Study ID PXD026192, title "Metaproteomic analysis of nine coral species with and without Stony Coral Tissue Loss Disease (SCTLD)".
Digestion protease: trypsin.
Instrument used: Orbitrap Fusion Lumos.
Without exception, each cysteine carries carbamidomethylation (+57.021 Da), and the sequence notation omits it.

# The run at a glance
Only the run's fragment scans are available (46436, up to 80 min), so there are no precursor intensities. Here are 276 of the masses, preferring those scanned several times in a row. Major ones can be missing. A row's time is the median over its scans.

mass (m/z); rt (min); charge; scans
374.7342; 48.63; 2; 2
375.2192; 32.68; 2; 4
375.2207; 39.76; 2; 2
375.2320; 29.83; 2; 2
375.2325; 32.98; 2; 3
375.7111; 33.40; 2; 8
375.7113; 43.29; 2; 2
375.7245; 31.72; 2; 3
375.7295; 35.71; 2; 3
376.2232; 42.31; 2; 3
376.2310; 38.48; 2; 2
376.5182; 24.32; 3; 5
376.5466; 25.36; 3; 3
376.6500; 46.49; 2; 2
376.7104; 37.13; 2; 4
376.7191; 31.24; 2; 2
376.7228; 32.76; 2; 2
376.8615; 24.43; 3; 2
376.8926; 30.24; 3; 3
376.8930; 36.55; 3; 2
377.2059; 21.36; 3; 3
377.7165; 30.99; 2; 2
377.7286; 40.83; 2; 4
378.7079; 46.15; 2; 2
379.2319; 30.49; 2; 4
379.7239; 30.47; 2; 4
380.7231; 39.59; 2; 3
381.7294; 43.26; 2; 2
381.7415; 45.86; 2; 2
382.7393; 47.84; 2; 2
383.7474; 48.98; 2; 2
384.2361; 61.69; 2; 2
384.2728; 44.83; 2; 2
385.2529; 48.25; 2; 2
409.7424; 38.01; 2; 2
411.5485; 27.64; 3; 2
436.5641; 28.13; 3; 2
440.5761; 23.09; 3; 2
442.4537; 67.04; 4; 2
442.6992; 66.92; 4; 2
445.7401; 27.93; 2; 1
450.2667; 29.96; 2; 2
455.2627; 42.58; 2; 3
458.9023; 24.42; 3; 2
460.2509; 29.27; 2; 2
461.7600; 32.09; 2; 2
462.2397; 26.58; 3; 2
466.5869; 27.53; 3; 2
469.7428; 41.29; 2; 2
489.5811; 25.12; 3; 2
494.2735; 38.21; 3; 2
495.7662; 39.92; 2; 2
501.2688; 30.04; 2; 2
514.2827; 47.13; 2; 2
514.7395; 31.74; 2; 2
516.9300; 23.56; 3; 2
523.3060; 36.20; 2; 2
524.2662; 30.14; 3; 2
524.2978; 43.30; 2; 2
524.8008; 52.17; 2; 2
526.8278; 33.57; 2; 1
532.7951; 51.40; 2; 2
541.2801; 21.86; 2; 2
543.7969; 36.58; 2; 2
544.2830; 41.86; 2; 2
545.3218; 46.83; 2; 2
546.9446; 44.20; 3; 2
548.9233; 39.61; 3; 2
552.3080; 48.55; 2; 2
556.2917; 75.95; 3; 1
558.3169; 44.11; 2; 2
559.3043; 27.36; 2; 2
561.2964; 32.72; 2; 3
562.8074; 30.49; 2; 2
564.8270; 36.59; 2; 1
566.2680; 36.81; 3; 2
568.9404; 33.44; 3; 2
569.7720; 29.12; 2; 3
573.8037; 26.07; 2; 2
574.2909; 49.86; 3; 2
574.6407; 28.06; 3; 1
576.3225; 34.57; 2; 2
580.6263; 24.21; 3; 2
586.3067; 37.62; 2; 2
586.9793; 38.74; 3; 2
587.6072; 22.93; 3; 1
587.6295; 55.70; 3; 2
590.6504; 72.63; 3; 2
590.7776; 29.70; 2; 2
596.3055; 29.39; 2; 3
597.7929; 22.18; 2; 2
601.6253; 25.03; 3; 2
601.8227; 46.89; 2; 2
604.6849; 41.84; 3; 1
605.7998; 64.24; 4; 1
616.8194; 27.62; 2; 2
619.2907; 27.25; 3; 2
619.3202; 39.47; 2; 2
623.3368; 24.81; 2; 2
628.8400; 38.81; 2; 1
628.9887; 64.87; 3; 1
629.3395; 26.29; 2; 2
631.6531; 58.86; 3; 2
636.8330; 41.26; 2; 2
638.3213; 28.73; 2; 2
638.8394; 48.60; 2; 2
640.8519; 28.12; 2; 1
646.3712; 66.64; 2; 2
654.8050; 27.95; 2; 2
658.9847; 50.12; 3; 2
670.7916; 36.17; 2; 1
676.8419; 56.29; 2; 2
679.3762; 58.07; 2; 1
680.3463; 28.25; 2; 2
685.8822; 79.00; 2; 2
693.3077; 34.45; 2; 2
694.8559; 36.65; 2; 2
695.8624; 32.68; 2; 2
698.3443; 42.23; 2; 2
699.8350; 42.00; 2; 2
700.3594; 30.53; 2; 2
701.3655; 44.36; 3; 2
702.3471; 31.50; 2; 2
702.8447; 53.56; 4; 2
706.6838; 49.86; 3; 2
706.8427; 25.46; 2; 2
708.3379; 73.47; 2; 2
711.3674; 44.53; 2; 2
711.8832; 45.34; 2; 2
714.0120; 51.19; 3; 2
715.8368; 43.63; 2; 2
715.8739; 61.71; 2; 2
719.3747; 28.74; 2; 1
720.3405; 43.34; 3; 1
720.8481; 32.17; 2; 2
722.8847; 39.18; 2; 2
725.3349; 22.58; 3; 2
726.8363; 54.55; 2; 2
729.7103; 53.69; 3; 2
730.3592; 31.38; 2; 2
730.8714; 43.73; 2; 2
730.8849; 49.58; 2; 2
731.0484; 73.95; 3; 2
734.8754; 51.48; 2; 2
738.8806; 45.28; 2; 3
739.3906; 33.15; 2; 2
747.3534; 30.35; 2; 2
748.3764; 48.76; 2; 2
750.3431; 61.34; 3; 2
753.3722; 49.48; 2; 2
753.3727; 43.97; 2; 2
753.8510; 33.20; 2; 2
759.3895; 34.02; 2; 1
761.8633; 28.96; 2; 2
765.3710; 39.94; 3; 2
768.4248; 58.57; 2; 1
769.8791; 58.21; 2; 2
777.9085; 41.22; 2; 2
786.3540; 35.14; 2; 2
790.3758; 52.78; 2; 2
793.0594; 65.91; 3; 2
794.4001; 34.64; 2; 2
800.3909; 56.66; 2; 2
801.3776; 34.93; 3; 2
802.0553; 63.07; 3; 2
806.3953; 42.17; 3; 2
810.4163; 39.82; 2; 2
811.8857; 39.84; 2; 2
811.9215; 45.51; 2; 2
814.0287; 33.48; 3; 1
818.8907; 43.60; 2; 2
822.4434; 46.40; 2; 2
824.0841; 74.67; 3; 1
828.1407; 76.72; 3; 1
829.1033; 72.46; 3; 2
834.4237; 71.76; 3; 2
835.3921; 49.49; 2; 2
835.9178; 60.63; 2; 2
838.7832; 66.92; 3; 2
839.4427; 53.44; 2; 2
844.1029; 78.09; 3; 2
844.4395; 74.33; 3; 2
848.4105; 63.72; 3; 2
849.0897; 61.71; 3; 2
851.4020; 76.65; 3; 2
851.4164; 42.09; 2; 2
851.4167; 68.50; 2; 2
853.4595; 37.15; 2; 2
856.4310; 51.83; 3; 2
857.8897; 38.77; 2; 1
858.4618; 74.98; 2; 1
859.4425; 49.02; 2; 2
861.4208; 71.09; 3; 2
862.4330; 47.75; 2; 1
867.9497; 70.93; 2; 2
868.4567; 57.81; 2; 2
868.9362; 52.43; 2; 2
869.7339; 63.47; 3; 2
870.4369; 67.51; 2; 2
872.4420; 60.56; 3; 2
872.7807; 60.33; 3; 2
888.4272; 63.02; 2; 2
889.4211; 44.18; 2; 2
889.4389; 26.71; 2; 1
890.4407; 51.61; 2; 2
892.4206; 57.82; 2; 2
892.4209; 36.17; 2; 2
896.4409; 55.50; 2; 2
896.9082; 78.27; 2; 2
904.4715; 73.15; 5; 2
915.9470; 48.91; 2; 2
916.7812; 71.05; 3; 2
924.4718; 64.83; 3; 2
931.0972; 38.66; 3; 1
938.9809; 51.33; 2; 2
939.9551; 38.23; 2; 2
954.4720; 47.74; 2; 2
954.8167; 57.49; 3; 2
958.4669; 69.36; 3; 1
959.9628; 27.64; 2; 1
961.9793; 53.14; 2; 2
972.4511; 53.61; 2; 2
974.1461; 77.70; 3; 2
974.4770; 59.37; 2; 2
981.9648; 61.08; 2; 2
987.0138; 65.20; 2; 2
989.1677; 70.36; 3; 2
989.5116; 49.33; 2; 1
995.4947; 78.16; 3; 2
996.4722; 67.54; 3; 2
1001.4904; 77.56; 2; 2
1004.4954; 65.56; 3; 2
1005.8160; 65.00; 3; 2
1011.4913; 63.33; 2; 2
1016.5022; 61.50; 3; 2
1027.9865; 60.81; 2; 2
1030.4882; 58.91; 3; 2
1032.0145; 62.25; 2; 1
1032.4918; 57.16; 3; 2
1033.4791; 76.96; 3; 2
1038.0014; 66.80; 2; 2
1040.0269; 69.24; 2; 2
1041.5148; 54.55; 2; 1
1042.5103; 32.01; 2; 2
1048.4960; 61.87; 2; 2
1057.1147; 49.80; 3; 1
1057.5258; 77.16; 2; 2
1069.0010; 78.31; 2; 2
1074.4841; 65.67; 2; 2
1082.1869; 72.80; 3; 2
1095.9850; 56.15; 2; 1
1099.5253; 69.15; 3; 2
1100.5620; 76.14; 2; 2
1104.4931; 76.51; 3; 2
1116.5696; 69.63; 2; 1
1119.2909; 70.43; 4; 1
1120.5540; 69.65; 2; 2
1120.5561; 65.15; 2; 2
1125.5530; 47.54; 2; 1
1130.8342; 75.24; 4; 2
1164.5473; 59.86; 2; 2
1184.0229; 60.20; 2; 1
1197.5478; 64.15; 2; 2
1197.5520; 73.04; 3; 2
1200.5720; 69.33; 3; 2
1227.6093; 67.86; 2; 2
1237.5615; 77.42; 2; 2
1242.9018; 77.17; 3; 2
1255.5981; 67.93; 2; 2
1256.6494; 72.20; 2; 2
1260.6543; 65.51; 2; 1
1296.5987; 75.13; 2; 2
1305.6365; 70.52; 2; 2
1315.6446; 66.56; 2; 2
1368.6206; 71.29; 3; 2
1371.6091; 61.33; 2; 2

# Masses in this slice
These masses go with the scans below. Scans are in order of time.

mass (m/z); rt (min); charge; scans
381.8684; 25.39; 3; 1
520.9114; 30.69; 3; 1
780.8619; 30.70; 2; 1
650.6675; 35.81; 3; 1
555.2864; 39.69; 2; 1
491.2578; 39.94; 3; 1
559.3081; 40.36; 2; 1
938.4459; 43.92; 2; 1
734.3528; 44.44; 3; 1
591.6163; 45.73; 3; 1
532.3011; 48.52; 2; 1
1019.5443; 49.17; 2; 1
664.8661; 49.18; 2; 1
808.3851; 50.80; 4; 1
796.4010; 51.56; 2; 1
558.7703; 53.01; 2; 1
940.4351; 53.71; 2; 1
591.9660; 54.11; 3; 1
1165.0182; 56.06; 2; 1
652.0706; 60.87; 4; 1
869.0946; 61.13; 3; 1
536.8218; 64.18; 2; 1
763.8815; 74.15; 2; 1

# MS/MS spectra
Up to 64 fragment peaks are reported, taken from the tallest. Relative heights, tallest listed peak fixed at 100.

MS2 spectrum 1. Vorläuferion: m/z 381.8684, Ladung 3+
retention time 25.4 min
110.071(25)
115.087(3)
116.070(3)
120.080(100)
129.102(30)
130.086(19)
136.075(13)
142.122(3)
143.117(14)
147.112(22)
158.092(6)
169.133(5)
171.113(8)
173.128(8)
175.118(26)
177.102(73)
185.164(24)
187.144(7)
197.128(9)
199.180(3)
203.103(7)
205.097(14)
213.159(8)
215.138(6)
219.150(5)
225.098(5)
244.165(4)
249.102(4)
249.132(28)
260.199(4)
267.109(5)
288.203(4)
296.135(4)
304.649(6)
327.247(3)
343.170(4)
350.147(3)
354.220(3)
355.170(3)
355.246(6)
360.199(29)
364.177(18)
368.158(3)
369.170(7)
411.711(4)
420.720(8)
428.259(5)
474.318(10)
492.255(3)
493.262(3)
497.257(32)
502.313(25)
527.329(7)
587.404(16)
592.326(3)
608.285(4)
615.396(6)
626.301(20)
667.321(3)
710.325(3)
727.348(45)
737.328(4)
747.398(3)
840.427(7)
Fragment matches: 175.118 = y1 +R; 360.199 = y3 +GQ; 497.257 = y4 +H; 249.132 = y4++; 626.301 = y5 +E; 727.348 = y6 +T; 364.177 = y6++; 840.427 = y7 +L; 420.720 = y7++; 205.097 = b2 +GF; 158.092 = y1-NH3; 343.170 = y3-NH3; 608.285 = y5-H2O; 304.649 = y5-H2O++; 710.325 = y6-NH3; 355.170 = y6-H2O++; 411.711 = y7-H2O++; 177.102 = a2; 185.164 = internal VL-CO; 187.144 = internal LT-CO; 197.128 = internal LT-H2O; 213.159 = internal VL; 215.138 = internal LT; 267.109 = internal EH; 350.147 = internal TEH-H2O; 368.158 = internal TEH; 110.071 = immonium H; 120.080 = immonium F
Peptide call: GFVLTEHGQR (firm, 99%)

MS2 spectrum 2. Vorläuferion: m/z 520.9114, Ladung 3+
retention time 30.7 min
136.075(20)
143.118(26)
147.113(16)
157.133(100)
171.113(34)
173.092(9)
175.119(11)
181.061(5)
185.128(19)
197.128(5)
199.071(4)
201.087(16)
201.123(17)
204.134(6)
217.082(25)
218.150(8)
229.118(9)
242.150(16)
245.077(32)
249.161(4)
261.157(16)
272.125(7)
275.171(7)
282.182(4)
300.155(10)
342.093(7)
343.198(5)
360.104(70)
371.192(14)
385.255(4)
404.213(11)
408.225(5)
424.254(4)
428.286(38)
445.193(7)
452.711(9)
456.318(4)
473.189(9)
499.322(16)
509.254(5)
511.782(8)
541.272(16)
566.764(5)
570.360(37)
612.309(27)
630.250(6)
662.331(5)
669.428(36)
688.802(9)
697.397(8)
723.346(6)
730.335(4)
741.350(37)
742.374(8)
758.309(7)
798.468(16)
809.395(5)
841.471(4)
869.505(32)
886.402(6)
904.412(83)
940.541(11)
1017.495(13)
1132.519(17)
Fragment matches: 147.113 = y1 +K; 218.150 = y2 +A; 275.171 = y3 +G; 404.213 = y4 +E; 541.272 = y5 +H; 612.309 = y6 +A; 741.350 = y7 +E; 904.412 = y8 +Y; 452.711 = y8++; 1017.495 = y9 +I; 509.254 = y9++; 1132.519 = y10 +D; 566.764 = y10++; 688.802 = y12++ +DE; 185.128 = b2 +AI; 300.155 = b3 +D; 201.123 = y2-NH3; 723.346 = y7-H2O; 886.402 = y8-H2O; 157.133 = a2; 173.092 = internal EA-CO; 201.087 = internal EA; 217.082 = internal DE-CO; 229.118 = internal ID; 245.077 = internal DE; 342.093 = internal DED-H2O; 360.104 = internal DED; 473.189 = internal IDED; 136.075 = immonium Y
Peptide call: AIDEDIYEAHEGAK (firm, 99%)

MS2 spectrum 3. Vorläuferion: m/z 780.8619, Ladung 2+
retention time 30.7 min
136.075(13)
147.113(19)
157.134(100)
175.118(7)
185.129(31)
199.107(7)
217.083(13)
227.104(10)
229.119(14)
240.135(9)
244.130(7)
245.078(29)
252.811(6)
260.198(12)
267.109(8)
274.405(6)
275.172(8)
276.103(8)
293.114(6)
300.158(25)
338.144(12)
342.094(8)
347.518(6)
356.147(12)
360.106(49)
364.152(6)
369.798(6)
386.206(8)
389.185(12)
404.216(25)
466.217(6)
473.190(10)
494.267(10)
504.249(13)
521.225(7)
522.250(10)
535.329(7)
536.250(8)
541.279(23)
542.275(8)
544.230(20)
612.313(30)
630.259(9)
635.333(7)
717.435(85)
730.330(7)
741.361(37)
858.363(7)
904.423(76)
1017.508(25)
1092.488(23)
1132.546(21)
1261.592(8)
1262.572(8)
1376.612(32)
Same neutral mass as scan 2, in a different charge state and at about the same time. Recurring here: that scan's y1, y3, y4, y5, y6, y7, y8 and y9.
Fragment matches: 147.113 = y1 +K; 275.172 = y3 +GA; 404.216 = y4 +E; 541.279 = y5 +H; 612.313 = y6 +A; 741.361 = y7 +E; 904.423 = y8 +Y; 1017.508 = y9 +I; 1132.546 = y10 +D; 1261.592 = y11 +E; 1376.612 = y12 +D; 185.129 = b2 +AI; 300.158 = b3 +D; 544.230 = b5 +ED; 386.206 = y4-H2O; 157.134 = a2; 217.083 = internal DE-CO; 229.119 = internal ID; 245.078 = internal DE; 267.109 = internal HE; 293.114 = internal YE; 342.094 = internal DED-H2O; 360.106 = internal DED; 364.152 = internal YEA; 473.190 = internal IDED; 521.225 = internal EDIY; 136.075 = immonium Y
Peptide call: AIDEDIYEAHEGAK (firm, 99%)

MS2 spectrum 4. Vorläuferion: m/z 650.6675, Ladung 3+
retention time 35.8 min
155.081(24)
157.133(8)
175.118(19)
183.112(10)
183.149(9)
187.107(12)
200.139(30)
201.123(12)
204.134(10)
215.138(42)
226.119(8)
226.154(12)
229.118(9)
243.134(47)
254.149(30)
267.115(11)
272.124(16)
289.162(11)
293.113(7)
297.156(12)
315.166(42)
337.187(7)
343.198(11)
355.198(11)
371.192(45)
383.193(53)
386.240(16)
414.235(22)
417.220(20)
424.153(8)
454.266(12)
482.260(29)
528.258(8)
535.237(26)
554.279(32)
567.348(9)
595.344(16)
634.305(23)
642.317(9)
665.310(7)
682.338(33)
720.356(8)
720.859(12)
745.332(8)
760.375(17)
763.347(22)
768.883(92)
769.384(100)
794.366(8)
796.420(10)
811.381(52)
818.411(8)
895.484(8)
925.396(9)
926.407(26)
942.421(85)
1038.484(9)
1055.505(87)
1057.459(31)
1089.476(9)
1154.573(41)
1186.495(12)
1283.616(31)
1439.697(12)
Fragment matches: 175.118 = y1 +R; 289.162 = y2 +N; 417.220 = y3 +Q; 554.279 = y4 +H; 682.338 = y5 +Q; 811.381 = y6 +E; 942.421 = y7 +M; 1055.505 = y8 +L; 528.258 = y8++; 1154.573 = y9 +V; 1283.616 = y10 +E; 642.317 = y10++; 1439.697 = y12 +GV; 720.356 = y12++; 768.883 = y13++ +P; 818.411 = y14++ +V; 200.139 = b2 +AK; 315.166 = b3 +D; 414.235 = b4 +V; 796.420 = b8; 895.484 = b9 +V; 665.310 = y5-NH3; 925.396 = y7-NH3; 1038.484 = y8-NH3; 760.375 = y13-NH3++; 183.112 = b2-NH3; 297.156 = b3-H2O; 386.240 = a4; 155.081 = internal PG; 201.123 = internal VE-CO; 229.118 = internal VE; 254.149 = internal VPG; 343.198 = internal KDV; 383.193 = internal PGVE; 482.260 = internal PGVEV; 595.344 = internal PGVEVL; 720.859 = y12++ iso1; 769.384 = y13++ iso1
Peptide call: AKDVPGVEVLMEQHQNR (firm, 99%)

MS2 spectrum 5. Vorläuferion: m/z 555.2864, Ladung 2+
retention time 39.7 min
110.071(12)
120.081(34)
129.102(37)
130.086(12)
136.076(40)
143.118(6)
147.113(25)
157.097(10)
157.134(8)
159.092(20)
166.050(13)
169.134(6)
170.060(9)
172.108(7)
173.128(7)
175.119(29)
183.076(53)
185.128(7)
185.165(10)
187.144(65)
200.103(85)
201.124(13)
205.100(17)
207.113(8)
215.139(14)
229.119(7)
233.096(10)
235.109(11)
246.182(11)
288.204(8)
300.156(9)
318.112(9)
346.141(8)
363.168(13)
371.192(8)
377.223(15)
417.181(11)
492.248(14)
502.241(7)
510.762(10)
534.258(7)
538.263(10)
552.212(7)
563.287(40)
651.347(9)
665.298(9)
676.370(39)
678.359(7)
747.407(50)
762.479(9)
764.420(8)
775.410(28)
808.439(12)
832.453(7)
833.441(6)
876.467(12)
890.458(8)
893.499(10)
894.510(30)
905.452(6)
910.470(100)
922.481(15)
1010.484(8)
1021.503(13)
Fragment matches: 147.113 = y1 +K; 246.182 = y2 +V; 377.223 = y3 +M; 492.248 = y4 +D; 563.287 = y5 +A; 676.370 = y6 +I; 747.407 = y7 +A; 910.470 = y8 +Y; 200.103 = b2 +AQ; 363.168 = b3 +Y; 129.102 = y1-H2O; 130.086 = y1-NH3; 1021.503 = y9-NH3; 510.762 = y9-H2O++; 183.076 = b2-NH3; 346.141 = b3-NH3; 417.181 = b4-NH3; 172.108 = a2; 157.134 = internal AI-CO; 185.128 = internal AI; 207.113 = internal YA-CO; 235.109 = internal YA; 300.156 = internal IAD; 318.112 = internal ADM; 371.192 = internal AIAD; 136.076 = immonium Y
Peptide call: AQYAIADMVK (firm, 99%)

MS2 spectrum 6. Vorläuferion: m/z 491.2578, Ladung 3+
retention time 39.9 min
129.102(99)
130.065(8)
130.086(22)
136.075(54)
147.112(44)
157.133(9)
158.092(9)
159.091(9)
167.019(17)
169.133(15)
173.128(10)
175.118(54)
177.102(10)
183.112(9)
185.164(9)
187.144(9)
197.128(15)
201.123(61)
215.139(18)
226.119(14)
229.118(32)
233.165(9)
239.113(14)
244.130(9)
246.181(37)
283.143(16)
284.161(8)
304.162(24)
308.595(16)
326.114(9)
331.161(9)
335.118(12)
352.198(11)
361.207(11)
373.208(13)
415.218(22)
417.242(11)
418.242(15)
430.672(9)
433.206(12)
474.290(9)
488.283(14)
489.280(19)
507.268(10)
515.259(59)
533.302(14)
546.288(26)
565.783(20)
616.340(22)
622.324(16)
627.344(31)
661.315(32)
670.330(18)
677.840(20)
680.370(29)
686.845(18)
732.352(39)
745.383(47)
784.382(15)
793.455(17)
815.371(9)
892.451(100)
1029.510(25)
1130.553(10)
Fragment matches: 175.118 = y1 +R; 304.162 = y2 +E; 417.242 = y3 +I; 488.283 = y4 +A; 616.340 = y5 +Q; 745.383 = y6 +E; 892.451 = y7 +F; 1029.510 = y8 +H; 515.259 = y8++; 1130.553 = y9 +T; 565.783 = y9++; 622.324 = y10++ +L; 415.218 = y10+++; 686.845 = y11++ +E; 229.118 = b2 +VE; 158.092 = y1-NH3; 677.840 = y11-H2O++; 201.123 = a2; 352.198 = internal LTH
Peptide call: VELTHFEQAIER (firm, 99%)

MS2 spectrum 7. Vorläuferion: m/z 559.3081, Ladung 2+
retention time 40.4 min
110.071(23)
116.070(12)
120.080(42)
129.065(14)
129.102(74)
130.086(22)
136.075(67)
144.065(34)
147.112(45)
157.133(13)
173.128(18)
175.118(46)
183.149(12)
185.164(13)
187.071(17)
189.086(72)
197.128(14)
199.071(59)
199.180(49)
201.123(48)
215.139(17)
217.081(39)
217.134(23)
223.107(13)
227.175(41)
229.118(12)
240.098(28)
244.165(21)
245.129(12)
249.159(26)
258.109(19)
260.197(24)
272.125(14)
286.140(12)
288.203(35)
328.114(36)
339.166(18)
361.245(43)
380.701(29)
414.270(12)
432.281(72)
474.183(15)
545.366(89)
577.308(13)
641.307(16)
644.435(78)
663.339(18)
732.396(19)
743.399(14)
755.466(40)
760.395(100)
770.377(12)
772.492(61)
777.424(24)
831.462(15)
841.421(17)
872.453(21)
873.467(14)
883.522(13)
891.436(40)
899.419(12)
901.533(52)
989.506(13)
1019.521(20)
Fragment matches: 147.112 = y1 +K; 260.197 = y2 +L; 361.245 = y3 +T; 432.281 = y4 +A; 545.366 = y5 +I; 644.435 = y6 +V; 772.492 = y7 +Q; 901.533 = y8 +E; 217.081 = b2 +DT; 474.183 = b4 +EQ; 129.102 = y1-H2O; 130.086 = y1-NH3; 414.270 = y4-H2O; 755.466 = y7-NH3; 883.522 = y8-H2O; 199.071 = b2-H2O; 328.114 = b3-H2O; 189.086 = a2
Peptide call: DTEQVIATLK (firm, 99%)

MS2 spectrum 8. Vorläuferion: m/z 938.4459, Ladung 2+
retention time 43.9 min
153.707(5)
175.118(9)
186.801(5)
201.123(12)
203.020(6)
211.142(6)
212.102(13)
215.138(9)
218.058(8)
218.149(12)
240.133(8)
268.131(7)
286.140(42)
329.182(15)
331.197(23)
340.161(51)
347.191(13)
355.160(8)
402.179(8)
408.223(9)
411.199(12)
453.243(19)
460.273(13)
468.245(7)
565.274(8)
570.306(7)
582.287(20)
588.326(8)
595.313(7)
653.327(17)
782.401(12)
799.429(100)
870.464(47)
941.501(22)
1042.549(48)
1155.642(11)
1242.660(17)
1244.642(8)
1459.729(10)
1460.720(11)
Fragment matches: 218.149 = y2 +AK; 347.191 = y3 +E; 460.273 = y4 +I; 588.326 = y5 +Q; 799.429 = y7 +PN; 870.464 = y8 +A; 941.501 = y9 +A; 1042.549 = y10 +T; 1155.642 = y11 +I; 1242.660 = y12 +S; 1459.729 = y14 +GC; 286.140 = b3 +GDL; 201.123 = y2-NH3; 329.182 = y3-H2O; 782.401 = y7-NH3; 268.131 = b3-H2O; 212.102 = internal PN; 215.138 = internal IT; 218.058 = internal GC; 240.133 = internal AAP; 340.161 = internal PNQ; 411.199 = internal APNQ; 453.243 = internal PNQI; 582.287 = internal PNQIE; 653.327 = internal PNQIEA; 1460.720 = y14 iso1
Peptide call: GDLMGCSITAAPNQIEAK (good, 90%)

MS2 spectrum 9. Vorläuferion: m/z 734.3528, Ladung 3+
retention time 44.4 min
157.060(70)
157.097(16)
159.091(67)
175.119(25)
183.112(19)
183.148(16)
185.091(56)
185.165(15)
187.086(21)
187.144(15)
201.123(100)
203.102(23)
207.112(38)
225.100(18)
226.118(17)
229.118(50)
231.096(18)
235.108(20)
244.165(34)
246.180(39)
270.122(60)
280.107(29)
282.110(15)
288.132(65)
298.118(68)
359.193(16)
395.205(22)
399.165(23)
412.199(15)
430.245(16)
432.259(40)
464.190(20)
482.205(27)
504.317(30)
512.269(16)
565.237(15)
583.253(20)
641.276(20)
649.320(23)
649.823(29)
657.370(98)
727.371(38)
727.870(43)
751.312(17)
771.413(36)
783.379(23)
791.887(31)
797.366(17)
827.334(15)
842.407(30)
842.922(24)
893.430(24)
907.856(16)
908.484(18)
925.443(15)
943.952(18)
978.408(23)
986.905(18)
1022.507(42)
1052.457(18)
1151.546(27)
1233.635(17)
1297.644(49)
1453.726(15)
Fragment matches: 246.180 = y2 +VK; 432.259 = y3 +W; 657.370 = y5 +PQ; 771.413 = y6 +N; 908.484 = y7 +H; 1022.507 = y8 +N; 1297.644 = y10 +FQ; 649.320 = y10++; 1453.726 = y12 +GV; 727.371 = y12++; 791.887 = y13++ +E; 842.407 = y14++ +T; 783.379 = y13-NH3++; 298.118 = b2-H2O; 399.165 = b3-H2O; 288.132 = a2; 412.199 = internal PQW; 159.091 = immonium W; 649.823 = y10++ iso1; 727.870 = y12++ iso1
Peptide call: EWTTTEGVFQNHNPQWVK (firm, 99%)

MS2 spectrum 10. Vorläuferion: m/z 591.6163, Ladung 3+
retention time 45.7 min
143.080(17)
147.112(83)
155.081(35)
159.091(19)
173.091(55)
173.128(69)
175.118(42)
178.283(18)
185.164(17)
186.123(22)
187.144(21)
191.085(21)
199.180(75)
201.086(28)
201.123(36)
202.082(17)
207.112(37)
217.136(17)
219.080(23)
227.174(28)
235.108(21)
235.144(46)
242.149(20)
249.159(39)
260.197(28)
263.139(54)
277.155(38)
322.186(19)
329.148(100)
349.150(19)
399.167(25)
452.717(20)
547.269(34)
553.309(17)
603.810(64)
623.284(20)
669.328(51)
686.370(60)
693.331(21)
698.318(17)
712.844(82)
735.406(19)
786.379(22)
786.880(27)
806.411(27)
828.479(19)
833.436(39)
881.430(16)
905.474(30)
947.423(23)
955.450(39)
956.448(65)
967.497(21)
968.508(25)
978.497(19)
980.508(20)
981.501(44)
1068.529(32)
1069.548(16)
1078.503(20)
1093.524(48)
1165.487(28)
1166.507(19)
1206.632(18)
Fragment matches: 147.112 = y1 +K; 260.197 = y2 +I; 735.406 = y6; 978.497 = y8 +QD; 1093.524 = y9 +D; 547.269 = y9++; 603.810 = y10++ +I; 669.328 = y11++ +M; 712.844 = y12++ +S; 786.379 = y13++ +F; 201.086 = b2 +EA; 173.091 = a2; 786.880 = y13++ iso1
Peptide call: EAFSMIDQDRDGFIK selected as M+1 (firm, 99%)

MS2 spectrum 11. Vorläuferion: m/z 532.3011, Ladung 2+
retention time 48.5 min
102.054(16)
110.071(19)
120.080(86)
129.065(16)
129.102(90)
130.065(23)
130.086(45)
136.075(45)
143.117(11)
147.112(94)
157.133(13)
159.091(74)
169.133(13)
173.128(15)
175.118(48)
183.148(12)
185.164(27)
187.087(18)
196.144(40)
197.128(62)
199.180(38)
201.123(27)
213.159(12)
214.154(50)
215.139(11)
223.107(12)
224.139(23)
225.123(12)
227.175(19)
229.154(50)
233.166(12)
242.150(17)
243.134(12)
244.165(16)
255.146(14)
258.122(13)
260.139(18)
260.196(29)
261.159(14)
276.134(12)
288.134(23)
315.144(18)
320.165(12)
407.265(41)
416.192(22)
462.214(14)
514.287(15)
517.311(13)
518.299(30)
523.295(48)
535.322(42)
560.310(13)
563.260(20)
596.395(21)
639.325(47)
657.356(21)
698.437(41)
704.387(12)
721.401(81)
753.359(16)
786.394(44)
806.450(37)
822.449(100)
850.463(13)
Fragment matches: 147.112 = y1 +K; 260.196 = y2 +L; 407.265 = y3 +F; 535.322 = y4 +Q; 721.401 = y5 +W; 822.449 = y6 +T; 242.150 = b2 +QL; 129.102 = y1-H2O; 130.086 = y1-NH3; 517.311 = y4-H2O; 518.299 = y4-NH3; 224.139 = b2-H2O; 225.123 = b2-NH3; 639.325 = b5-H2O; 786.394 = b6-H2O; 214.154 = a2; 523.295 = precursor-H2O++; 197.128 = internal LT-H2O; 215.139 = internal LT; 233.166 = internal FL-CO; 260.139 = internal TW-CO; 261.159 = internal FL; 276.134 = internal QF; 288.134 = internal TW; 315.144 = internal WQ; 416.192 = internal TWQ; 462.214 = internal WQF; 563.260 = internal TWQF; 120.080 = immonium F; 159.091 = immonium W
Peptide call: QLTWQFLK (firm, 99%)

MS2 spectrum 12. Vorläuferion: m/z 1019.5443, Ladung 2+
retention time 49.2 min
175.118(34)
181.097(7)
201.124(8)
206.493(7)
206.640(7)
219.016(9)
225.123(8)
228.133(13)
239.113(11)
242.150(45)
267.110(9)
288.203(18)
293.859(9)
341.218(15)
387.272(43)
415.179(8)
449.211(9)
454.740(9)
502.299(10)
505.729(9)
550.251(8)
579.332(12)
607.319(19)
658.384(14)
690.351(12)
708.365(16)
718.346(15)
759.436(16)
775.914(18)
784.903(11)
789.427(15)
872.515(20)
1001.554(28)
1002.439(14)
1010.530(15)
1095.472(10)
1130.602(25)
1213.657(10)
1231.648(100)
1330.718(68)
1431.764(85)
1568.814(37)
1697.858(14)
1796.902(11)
Fragment matches: 175.118 = y1 +R; 387.272 = y3 +LV; 502.299 = y4 +D; 658.384 = y6 +GV; 759.436 = y7 +T; 872.515 = y8 +I; 1001.554 = y9 +E; 1130.602 = y10 +E; 1231.648 = y11 +T; 1330.718 = y12 +V; 1431.764 = y13 +T; 1568.814 = y14 +H; 784.903 = y14++; 1697.858 = y15 +E; 242.150 = b2 +LQ; 341.218 = b3 +V; 607.319 = b5 +EH; 708.365 = b6 +T; 1213.657 = y11-H2O; 775.914 = y14-H2O++; 225.123 = b2-NH3; 690.351 = b6-H2O; 789.427 = b7-H2O; 1010.530 = precursor-H2O++; 201.124 = internal TV; 228.133 = internal QV; 239.113 = internal HT; 267.110 = internal EH
Peptide call: LQVEHTVTEEITGVDLVR (firm, 99%)

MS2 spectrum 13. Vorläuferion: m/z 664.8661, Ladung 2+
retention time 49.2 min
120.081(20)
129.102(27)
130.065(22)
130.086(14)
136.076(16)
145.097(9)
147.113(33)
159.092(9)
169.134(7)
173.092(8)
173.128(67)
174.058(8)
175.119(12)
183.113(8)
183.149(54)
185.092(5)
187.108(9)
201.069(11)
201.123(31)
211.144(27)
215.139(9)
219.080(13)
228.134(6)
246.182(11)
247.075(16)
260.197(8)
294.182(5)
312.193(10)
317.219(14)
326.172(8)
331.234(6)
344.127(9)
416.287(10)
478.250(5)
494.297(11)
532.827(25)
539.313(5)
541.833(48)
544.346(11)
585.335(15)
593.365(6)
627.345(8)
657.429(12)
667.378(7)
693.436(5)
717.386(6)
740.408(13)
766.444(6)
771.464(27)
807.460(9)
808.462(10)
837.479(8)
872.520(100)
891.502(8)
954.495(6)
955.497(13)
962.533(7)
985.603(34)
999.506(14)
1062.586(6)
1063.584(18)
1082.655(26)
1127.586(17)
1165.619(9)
Fragment matches: 147.113 = y1 +K; 246.182 = y2 +V; 317.219 = y3 +A; 416.287 = y4 +V; 544.346 = y5 +Q; 657.429 = y6 +L; 771.464 = y7 +N; 872.520 = y8 +T; 985.603 = y9 +L; 1082.655 = y10 +P; 541.833 = y10++; 247.075 = b2 +MD; 344.127 = b3 +P; 129.102 = y1-H2O; 130.086 = y1-NH3; 532.827 = y10-H2O++; 219.080 = a2; 294.182 = internal PLT-H2O; 312.193 = internal PLT; 326.172 = internal DPL; 667.378 = internal PLTNLQ
Peptide call: MDPLTNLQVAVK (firm, 99%)
Likely co-fragmented peptide: TVTAM(+15.99)DVVYALK (2+), giving 201.123 = b2; 260.197 = y2; 331.234 = y3; 494.297 = y4; 593.365 = y5; 807.460 = y7; 954.495 = y8

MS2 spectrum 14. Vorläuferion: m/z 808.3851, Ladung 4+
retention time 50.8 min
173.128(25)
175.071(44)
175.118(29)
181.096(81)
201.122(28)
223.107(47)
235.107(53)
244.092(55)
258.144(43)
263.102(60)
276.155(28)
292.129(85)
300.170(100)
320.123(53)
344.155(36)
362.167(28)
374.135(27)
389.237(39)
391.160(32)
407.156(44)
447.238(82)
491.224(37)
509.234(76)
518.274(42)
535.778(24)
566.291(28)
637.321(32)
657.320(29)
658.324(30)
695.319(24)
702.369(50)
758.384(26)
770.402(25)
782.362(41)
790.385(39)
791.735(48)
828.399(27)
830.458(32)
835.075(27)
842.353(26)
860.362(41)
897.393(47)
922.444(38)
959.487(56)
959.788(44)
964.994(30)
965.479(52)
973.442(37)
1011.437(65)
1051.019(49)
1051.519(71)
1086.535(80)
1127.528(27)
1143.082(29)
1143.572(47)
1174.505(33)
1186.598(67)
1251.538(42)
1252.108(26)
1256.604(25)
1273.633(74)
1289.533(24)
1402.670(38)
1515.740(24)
Fragment matches: nothing assigned
Peptide call: unassigned

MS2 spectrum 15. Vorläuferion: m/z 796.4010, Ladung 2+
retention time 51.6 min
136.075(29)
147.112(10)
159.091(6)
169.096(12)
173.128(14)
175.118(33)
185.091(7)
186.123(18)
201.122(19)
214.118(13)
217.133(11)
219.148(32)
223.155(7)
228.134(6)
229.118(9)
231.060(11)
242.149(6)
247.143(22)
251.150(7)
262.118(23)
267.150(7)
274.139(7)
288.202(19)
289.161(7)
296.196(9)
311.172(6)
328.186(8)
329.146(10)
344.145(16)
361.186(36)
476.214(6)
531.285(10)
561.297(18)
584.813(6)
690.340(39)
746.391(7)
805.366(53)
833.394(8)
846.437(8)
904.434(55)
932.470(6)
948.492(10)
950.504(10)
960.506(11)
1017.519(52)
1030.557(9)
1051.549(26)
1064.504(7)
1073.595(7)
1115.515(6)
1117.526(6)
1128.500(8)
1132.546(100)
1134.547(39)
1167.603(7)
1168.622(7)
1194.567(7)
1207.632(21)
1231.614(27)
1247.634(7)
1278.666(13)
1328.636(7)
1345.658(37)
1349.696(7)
Fragment matches: 175.118 = y1 +R; 288.202 = y2 +I; 561.297 = y5 +SGE; 690.340 = y6 +E; 805.366 = y7 +D; 904.434 = y8 +V; 1017.519 = y9 +L; 1132.546 = y10 +D; 1231.614 = y11 +V; 1345.658 = y12 +N; 247.143 = b2 +VF; 361.186 = b3 +N; 1115.515 = y10-NH3; 1328.636 = y12-NH3; 219.148 = a2; 186.123 = internal NV-CO; 201.122 = internal DL-CO; 214.118 = internal NV; 229.118 = internal DL; 262.118 = internal FN; 328.186 = internal VDL; 329.146 = internal NVD; 344.145 = internal VDE; 476.214 = internal FNVD
Peptide call: VFNVDLVDESGEIR (firm, 99%)

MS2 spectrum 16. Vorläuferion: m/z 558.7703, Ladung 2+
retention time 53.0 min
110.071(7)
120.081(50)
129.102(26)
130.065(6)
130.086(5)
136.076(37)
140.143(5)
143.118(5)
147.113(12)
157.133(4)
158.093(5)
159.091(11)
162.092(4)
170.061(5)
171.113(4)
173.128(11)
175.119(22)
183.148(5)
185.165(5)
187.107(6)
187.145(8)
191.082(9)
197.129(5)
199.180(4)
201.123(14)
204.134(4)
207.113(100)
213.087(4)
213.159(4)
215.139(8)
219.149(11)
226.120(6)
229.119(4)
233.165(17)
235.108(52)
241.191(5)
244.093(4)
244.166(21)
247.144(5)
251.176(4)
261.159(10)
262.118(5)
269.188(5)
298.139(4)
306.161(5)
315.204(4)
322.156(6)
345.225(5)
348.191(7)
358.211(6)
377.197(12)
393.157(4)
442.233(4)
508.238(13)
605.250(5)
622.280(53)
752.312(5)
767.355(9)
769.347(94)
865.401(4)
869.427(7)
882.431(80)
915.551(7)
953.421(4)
Fragment matches: 175.119 = y1 +R; 306.161 = y2 +M; 377.197 = y3 +A; 508.238 = y4 +M; 622.280 = y5 +N; 769.347 = y6 +F; 882.431 = y7 +L; 235.108 = b2 +SF; 348.191 = b3 +L; 158.093 = y1-NH3; 605.250 = y5-NH3; 865.401 = y7-NH3; 207.113 = a2; 233.165 = internal FL-CO; 261.159 = internal FL; 262.118 = internal FN; 393.157 = internal FNM; 120.081 = immonium F
Peptide call: SFLFNMAMR (firm, 99%)

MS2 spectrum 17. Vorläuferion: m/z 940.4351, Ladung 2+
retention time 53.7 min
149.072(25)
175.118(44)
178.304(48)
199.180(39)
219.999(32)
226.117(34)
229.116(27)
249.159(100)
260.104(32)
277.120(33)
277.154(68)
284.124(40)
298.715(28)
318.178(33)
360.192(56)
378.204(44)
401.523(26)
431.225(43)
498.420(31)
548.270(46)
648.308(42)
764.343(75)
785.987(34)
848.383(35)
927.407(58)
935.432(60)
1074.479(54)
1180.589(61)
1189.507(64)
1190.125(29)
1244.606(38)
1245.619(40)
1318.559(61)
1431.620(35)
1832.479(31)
Fragment matches: 318.178 = y3 +GNK; 548.270 = y5 +ET; 764.343 = y7 +SE; 927.407 = y8 +Y; 1074.479 = y9 +F; 1189.507 = y10 +D; 1318.559 = y11 +E; 1431.620 = y12 +I; 277.154 = b2 +LY; 378.204 = b3 +T; 360.192 = b3-H2O; 431.225 = b4-H2O; 249.159 = a2
Peptide call: LYTAIEDFYSEETGNK (firm, 99%)

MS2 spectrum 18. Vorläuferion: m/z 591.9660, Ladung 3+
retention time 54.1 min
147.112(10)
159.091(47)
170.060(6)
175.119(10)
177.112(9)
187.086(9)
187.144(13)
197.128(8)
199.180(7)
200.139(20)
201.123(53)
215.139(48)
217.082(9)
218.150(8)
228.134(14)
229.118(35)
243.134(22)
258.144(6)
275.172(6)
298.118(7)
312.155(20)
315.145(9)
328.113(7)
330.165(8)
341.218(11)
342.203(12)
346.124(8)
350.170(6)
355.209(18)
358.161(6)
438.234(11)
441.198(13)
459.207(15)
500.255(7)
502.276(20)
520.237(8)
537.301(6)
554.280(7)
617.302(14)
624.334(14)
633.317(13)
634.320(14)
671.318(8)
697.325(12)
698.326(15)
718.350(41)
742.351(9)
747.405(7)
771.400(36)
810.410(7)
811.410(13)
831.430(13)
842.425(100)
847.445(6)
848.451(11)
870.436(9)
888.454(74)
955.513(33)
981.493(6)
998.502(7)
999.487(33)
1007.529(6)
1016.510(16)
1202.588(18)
Fragment matches: 147.112 = y1 +K; 218.150 = y2 +A; 355.209 = y3 +H; 502.276 = y4 +F; 617.302 = y5 +D; 718.350 = y6 +T; 831.430 = y7 +L; 888.454 = y8 +G; 1016.510 = y9 +Q; 1202.588 = y10 +W; 243.134 = b2 +LE; 358.161 = b3 +D; 459.207 = b4 +T; 200.139 = y2-H2O; 201.123 = y2-NH3; 870.436 = y8-H2O; 998.502 = y9-H2O; 999.487 = y9-NH3; 441.198 = b4-H2O; 554.280 = b5-H2O; 215.139 = a2; 330.165 = a3; 217.082 = internal DT; 315.145 = internal WQ; 328.113 = internal EDT-H2O; 346.124 = internal EDT; 159.091 = immonium W
Peptide call: LEDTLWQGLTDFHAK (firm, 99%)
Likely co-fragmented peptide: GPVREGDVLTLLESER (3+), giving 175.119 = y1; 520.237 = y4; 633.317 = y5; 810.410 = b8; 847.445 = y7

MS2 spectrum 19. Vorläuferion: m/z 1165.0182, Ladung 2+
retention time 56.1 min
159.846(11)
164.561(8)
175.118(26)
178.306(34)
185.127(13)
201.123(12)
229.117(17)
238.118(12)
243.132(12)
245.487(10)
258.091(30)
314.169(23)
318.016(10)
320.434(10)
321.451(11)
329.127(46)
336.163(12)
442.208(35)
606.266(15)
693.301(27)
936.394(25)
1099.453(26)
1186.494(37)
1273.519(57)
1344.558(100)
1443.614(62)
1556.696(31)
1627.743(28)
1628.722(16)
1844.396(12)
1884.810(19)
Fragment matches: 175.118 = y1 +R; 606.266 = y5; 693.301 = y6 +S; 936.394 = y8 +GW; 1099.453 = y9 +Y; 1186.494 = y10 +S; 1273.519 = y11 +S; 1344.558 = y12 +A; 1443.614 = y13 +V; 1556.696 = y14 +L; 1627.743 = y15 +A; 1884.810 = y17 +PC; 229.117 = b2 +LD; 201.123 = a2; 185.127 = internal AL; 258.091 = internal PC; 329.127 = internal PCA; 442.208 = internal PCAL
Peptide call: LDESPCALVASSYGWSGNMER (firm, 99%)

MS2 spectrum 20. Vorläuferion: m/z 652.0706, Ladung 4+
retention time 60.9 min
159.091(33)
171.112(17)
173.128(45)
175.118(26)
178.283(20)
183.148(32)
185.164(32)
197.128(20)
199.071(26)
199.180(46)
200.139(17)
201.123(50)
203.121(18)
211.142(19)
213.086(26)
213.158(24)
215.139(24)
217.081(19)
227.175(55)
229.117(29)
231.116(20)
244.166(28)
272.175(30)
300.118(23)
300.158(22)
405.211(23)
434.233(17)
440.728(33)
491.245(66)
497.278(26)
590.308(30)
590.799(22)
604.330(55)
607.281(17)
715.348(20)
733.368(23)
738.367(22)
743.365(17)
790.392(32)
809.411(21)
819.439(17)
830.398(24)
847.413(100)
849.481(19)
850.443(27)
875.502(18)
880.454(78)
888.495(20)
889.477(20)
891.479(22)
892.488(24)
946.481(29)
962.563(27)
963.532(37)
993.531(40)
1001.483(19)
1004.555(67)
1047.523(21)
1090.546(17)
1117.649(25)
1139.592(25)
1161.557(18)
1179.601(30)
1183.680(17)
Fragment matches: 434.233 = y4; 491.245 = y5 +G; 604.330 = y6 +L; 733.368 = y7 +E; 847.413 = y8 +N; 946.481 = y9 +V; 1047.523 = y10 +T; 738.367 = b6; 809.411 = b7 +A; 405.211 = b7++; 880.454 = b8 +A; 440.728 = b8++; 993.531 = b9 +I; 497.278 = b9++; 1179.601 = b11 +AD; 590.308 = b11++; 715.348 = b13++ +YS; 830.398 = b15++ +ET; 1001.483 = b18++ +VNE; 200.139 = y2-H2O; 201.123 = y2-NH3; 1161.557 = y22-H2O++
Peptide call: KHETLEAAIADYSETVNELGDTAK (firm, 99%)

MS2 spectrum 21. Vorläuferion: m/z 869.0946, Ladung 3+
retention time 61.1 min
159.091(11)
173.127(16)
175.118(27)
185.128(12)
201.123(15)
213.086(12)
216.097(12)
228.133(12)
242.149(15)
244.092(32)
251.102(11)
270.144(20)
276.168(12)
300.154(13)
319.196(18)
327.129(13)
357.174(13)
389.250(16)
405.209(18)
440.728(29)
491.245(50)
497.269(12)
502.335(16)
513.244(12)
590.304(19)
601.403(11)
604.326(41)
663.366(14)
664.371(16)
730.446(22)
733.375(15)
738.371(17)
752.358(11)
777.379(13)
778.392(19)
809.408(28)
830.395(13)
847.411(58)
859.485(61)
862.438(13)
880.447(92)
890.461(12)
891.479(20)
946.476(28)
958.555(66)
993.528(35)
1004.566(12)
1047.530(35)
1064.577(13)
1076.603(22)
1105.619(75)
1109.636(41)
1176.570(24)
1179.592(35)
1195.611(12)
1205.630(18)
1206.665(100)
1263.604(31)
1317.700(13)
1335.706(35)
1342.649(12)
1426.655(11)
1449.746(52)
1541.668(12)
Same neutral mass as scan 20, at another charge and at about the same time. Recurring here: scan 20's b11++, b15++, y5, y6, y7, y8, y9 and y10.
Fragment matches: 319.196 = y3 +TAK; 491.245 = y5 +GD; 604.326 = y6 +L; 733.375 = y7 +E; 847.411 = y8 +N; 946.476 = y9 +V; 1047.530 = y10 +T; 1176.570 = y11 +E; 1263.604 = y12 +S; 1426.655 = y13 +Y; 1541.668 = y14 +D; 738.371 = b6; 809.408 = b7 +A; 405.209 = b7++; 880.447 = b8 +A; 440.728 = b8++; 993.528 = b9 +I; 497.269 = b9++; 1064.577 = b10 +A; 1179.592 = b11 +D; 590.304 = b11++; 1342.649 = b12 +Y; 830.395 = b15++ +SET; 201.123 = y2-NH3; 862.438 = b8-H2O; 185.128 = internal AI; 216.097 = internal NE-CO; 244.092 = internal NE; 251.102 = internal YS; 300.154 = internal IAD; 357.174 = internal NEL
Peptide call: KHETLEAAIADYSETVNELGDTAK (firm, 99%)

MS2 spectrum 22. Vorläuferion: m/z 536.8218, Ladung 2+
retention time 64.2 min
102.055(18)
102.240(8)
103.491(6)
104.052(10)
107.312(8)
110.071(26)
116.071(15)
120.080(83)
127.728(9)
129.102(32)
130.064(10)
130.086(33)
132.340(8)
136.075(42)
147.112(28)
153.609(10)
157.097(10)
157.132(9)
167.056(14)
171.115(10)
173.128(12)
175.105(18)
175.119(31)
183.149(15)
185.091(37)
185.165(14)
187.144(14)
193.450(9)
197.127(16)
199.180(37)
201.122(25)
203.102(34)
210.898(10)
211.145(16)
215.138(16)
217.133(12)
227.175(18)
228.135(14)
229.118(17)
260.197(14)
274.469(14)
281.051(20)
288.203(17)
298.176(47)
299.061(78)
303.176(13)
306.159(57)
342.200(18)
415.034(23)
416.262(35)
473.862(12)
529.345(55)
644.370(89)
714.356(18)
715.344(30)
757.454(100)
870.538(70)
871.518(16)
Fragment matches: 175.119 = y1 +R; 303.176 = y3 +AG; 416.262 = y4 +L; 529.345 = y5 +I; 644.370 = y6 +D; 757.454 = y7 +L; 870.538 = y8 +L; 203.102 = b2 +TT; 185.091 = b2-H2O; 298.176 = b3-H2O; 175.105 = a2; 342.200 = internal LLD
Peptide call: TTLLDILAGR (firm, 99%)

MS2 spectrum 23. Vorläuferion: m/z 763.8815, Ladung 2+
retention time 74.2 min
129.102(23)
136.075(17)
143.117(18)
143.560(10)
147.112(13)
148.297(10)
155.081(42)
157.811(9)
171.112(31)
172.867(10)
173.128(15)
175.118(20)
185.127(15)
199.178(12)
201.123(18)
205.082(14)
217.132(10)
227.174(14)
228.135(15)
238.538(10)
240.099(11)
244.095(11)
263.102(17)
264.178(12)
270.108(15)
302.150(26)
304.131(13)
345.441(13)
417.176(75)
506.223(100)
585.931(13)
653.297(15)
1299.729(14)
Fragment matches: nothing assigned
Peptide call: no confident match

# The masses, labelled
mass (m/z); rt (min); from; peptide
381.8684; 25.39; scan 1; GFVLTEHGQR
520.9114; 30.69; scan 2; AIDEDIYEAHEGAK
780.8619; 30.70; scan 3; AIDEDIYEAHEGAK
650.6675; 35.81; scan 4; AKDVPGVEVLMEQHQNR
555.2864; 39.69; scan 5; AQYAIADMVK
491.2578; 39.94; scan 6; VELTHFEQAIER
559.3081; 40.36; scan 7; DTEQVIATLK
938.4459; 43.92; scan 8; GDLMGCSITAAPNQIEAK
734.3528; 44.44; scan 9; EWTTTEGVFQNHNPQWVK
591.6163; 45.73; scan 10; EAFSMIDQDRDGFIK selected as M+1
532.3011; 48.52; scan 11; QLTWQFLK
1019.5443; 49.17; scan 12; LQVEHTVTEEITGVDLVR
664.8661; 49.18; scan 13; MDPLTNLQVAVK
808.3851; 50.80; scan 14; unknown
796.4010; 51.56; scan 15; VFNVDLVDESGEIR
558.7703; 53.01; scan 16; SFLFNMAMR
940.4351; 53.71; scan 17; LYTAIEDFYSEETGNK
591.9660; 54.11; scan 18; LEDTLWQGLTDFHAK
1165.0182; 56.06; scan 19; LDESPCALVASSYGWSGNMER
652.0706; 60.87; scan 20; KHETLEAAIADYSETVNELGDTAK
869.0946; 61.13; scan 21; KHETLEAAIADYSETVNELGDTAK
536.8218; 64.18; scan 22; TTLLDILAGR
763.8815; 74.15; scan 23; unknown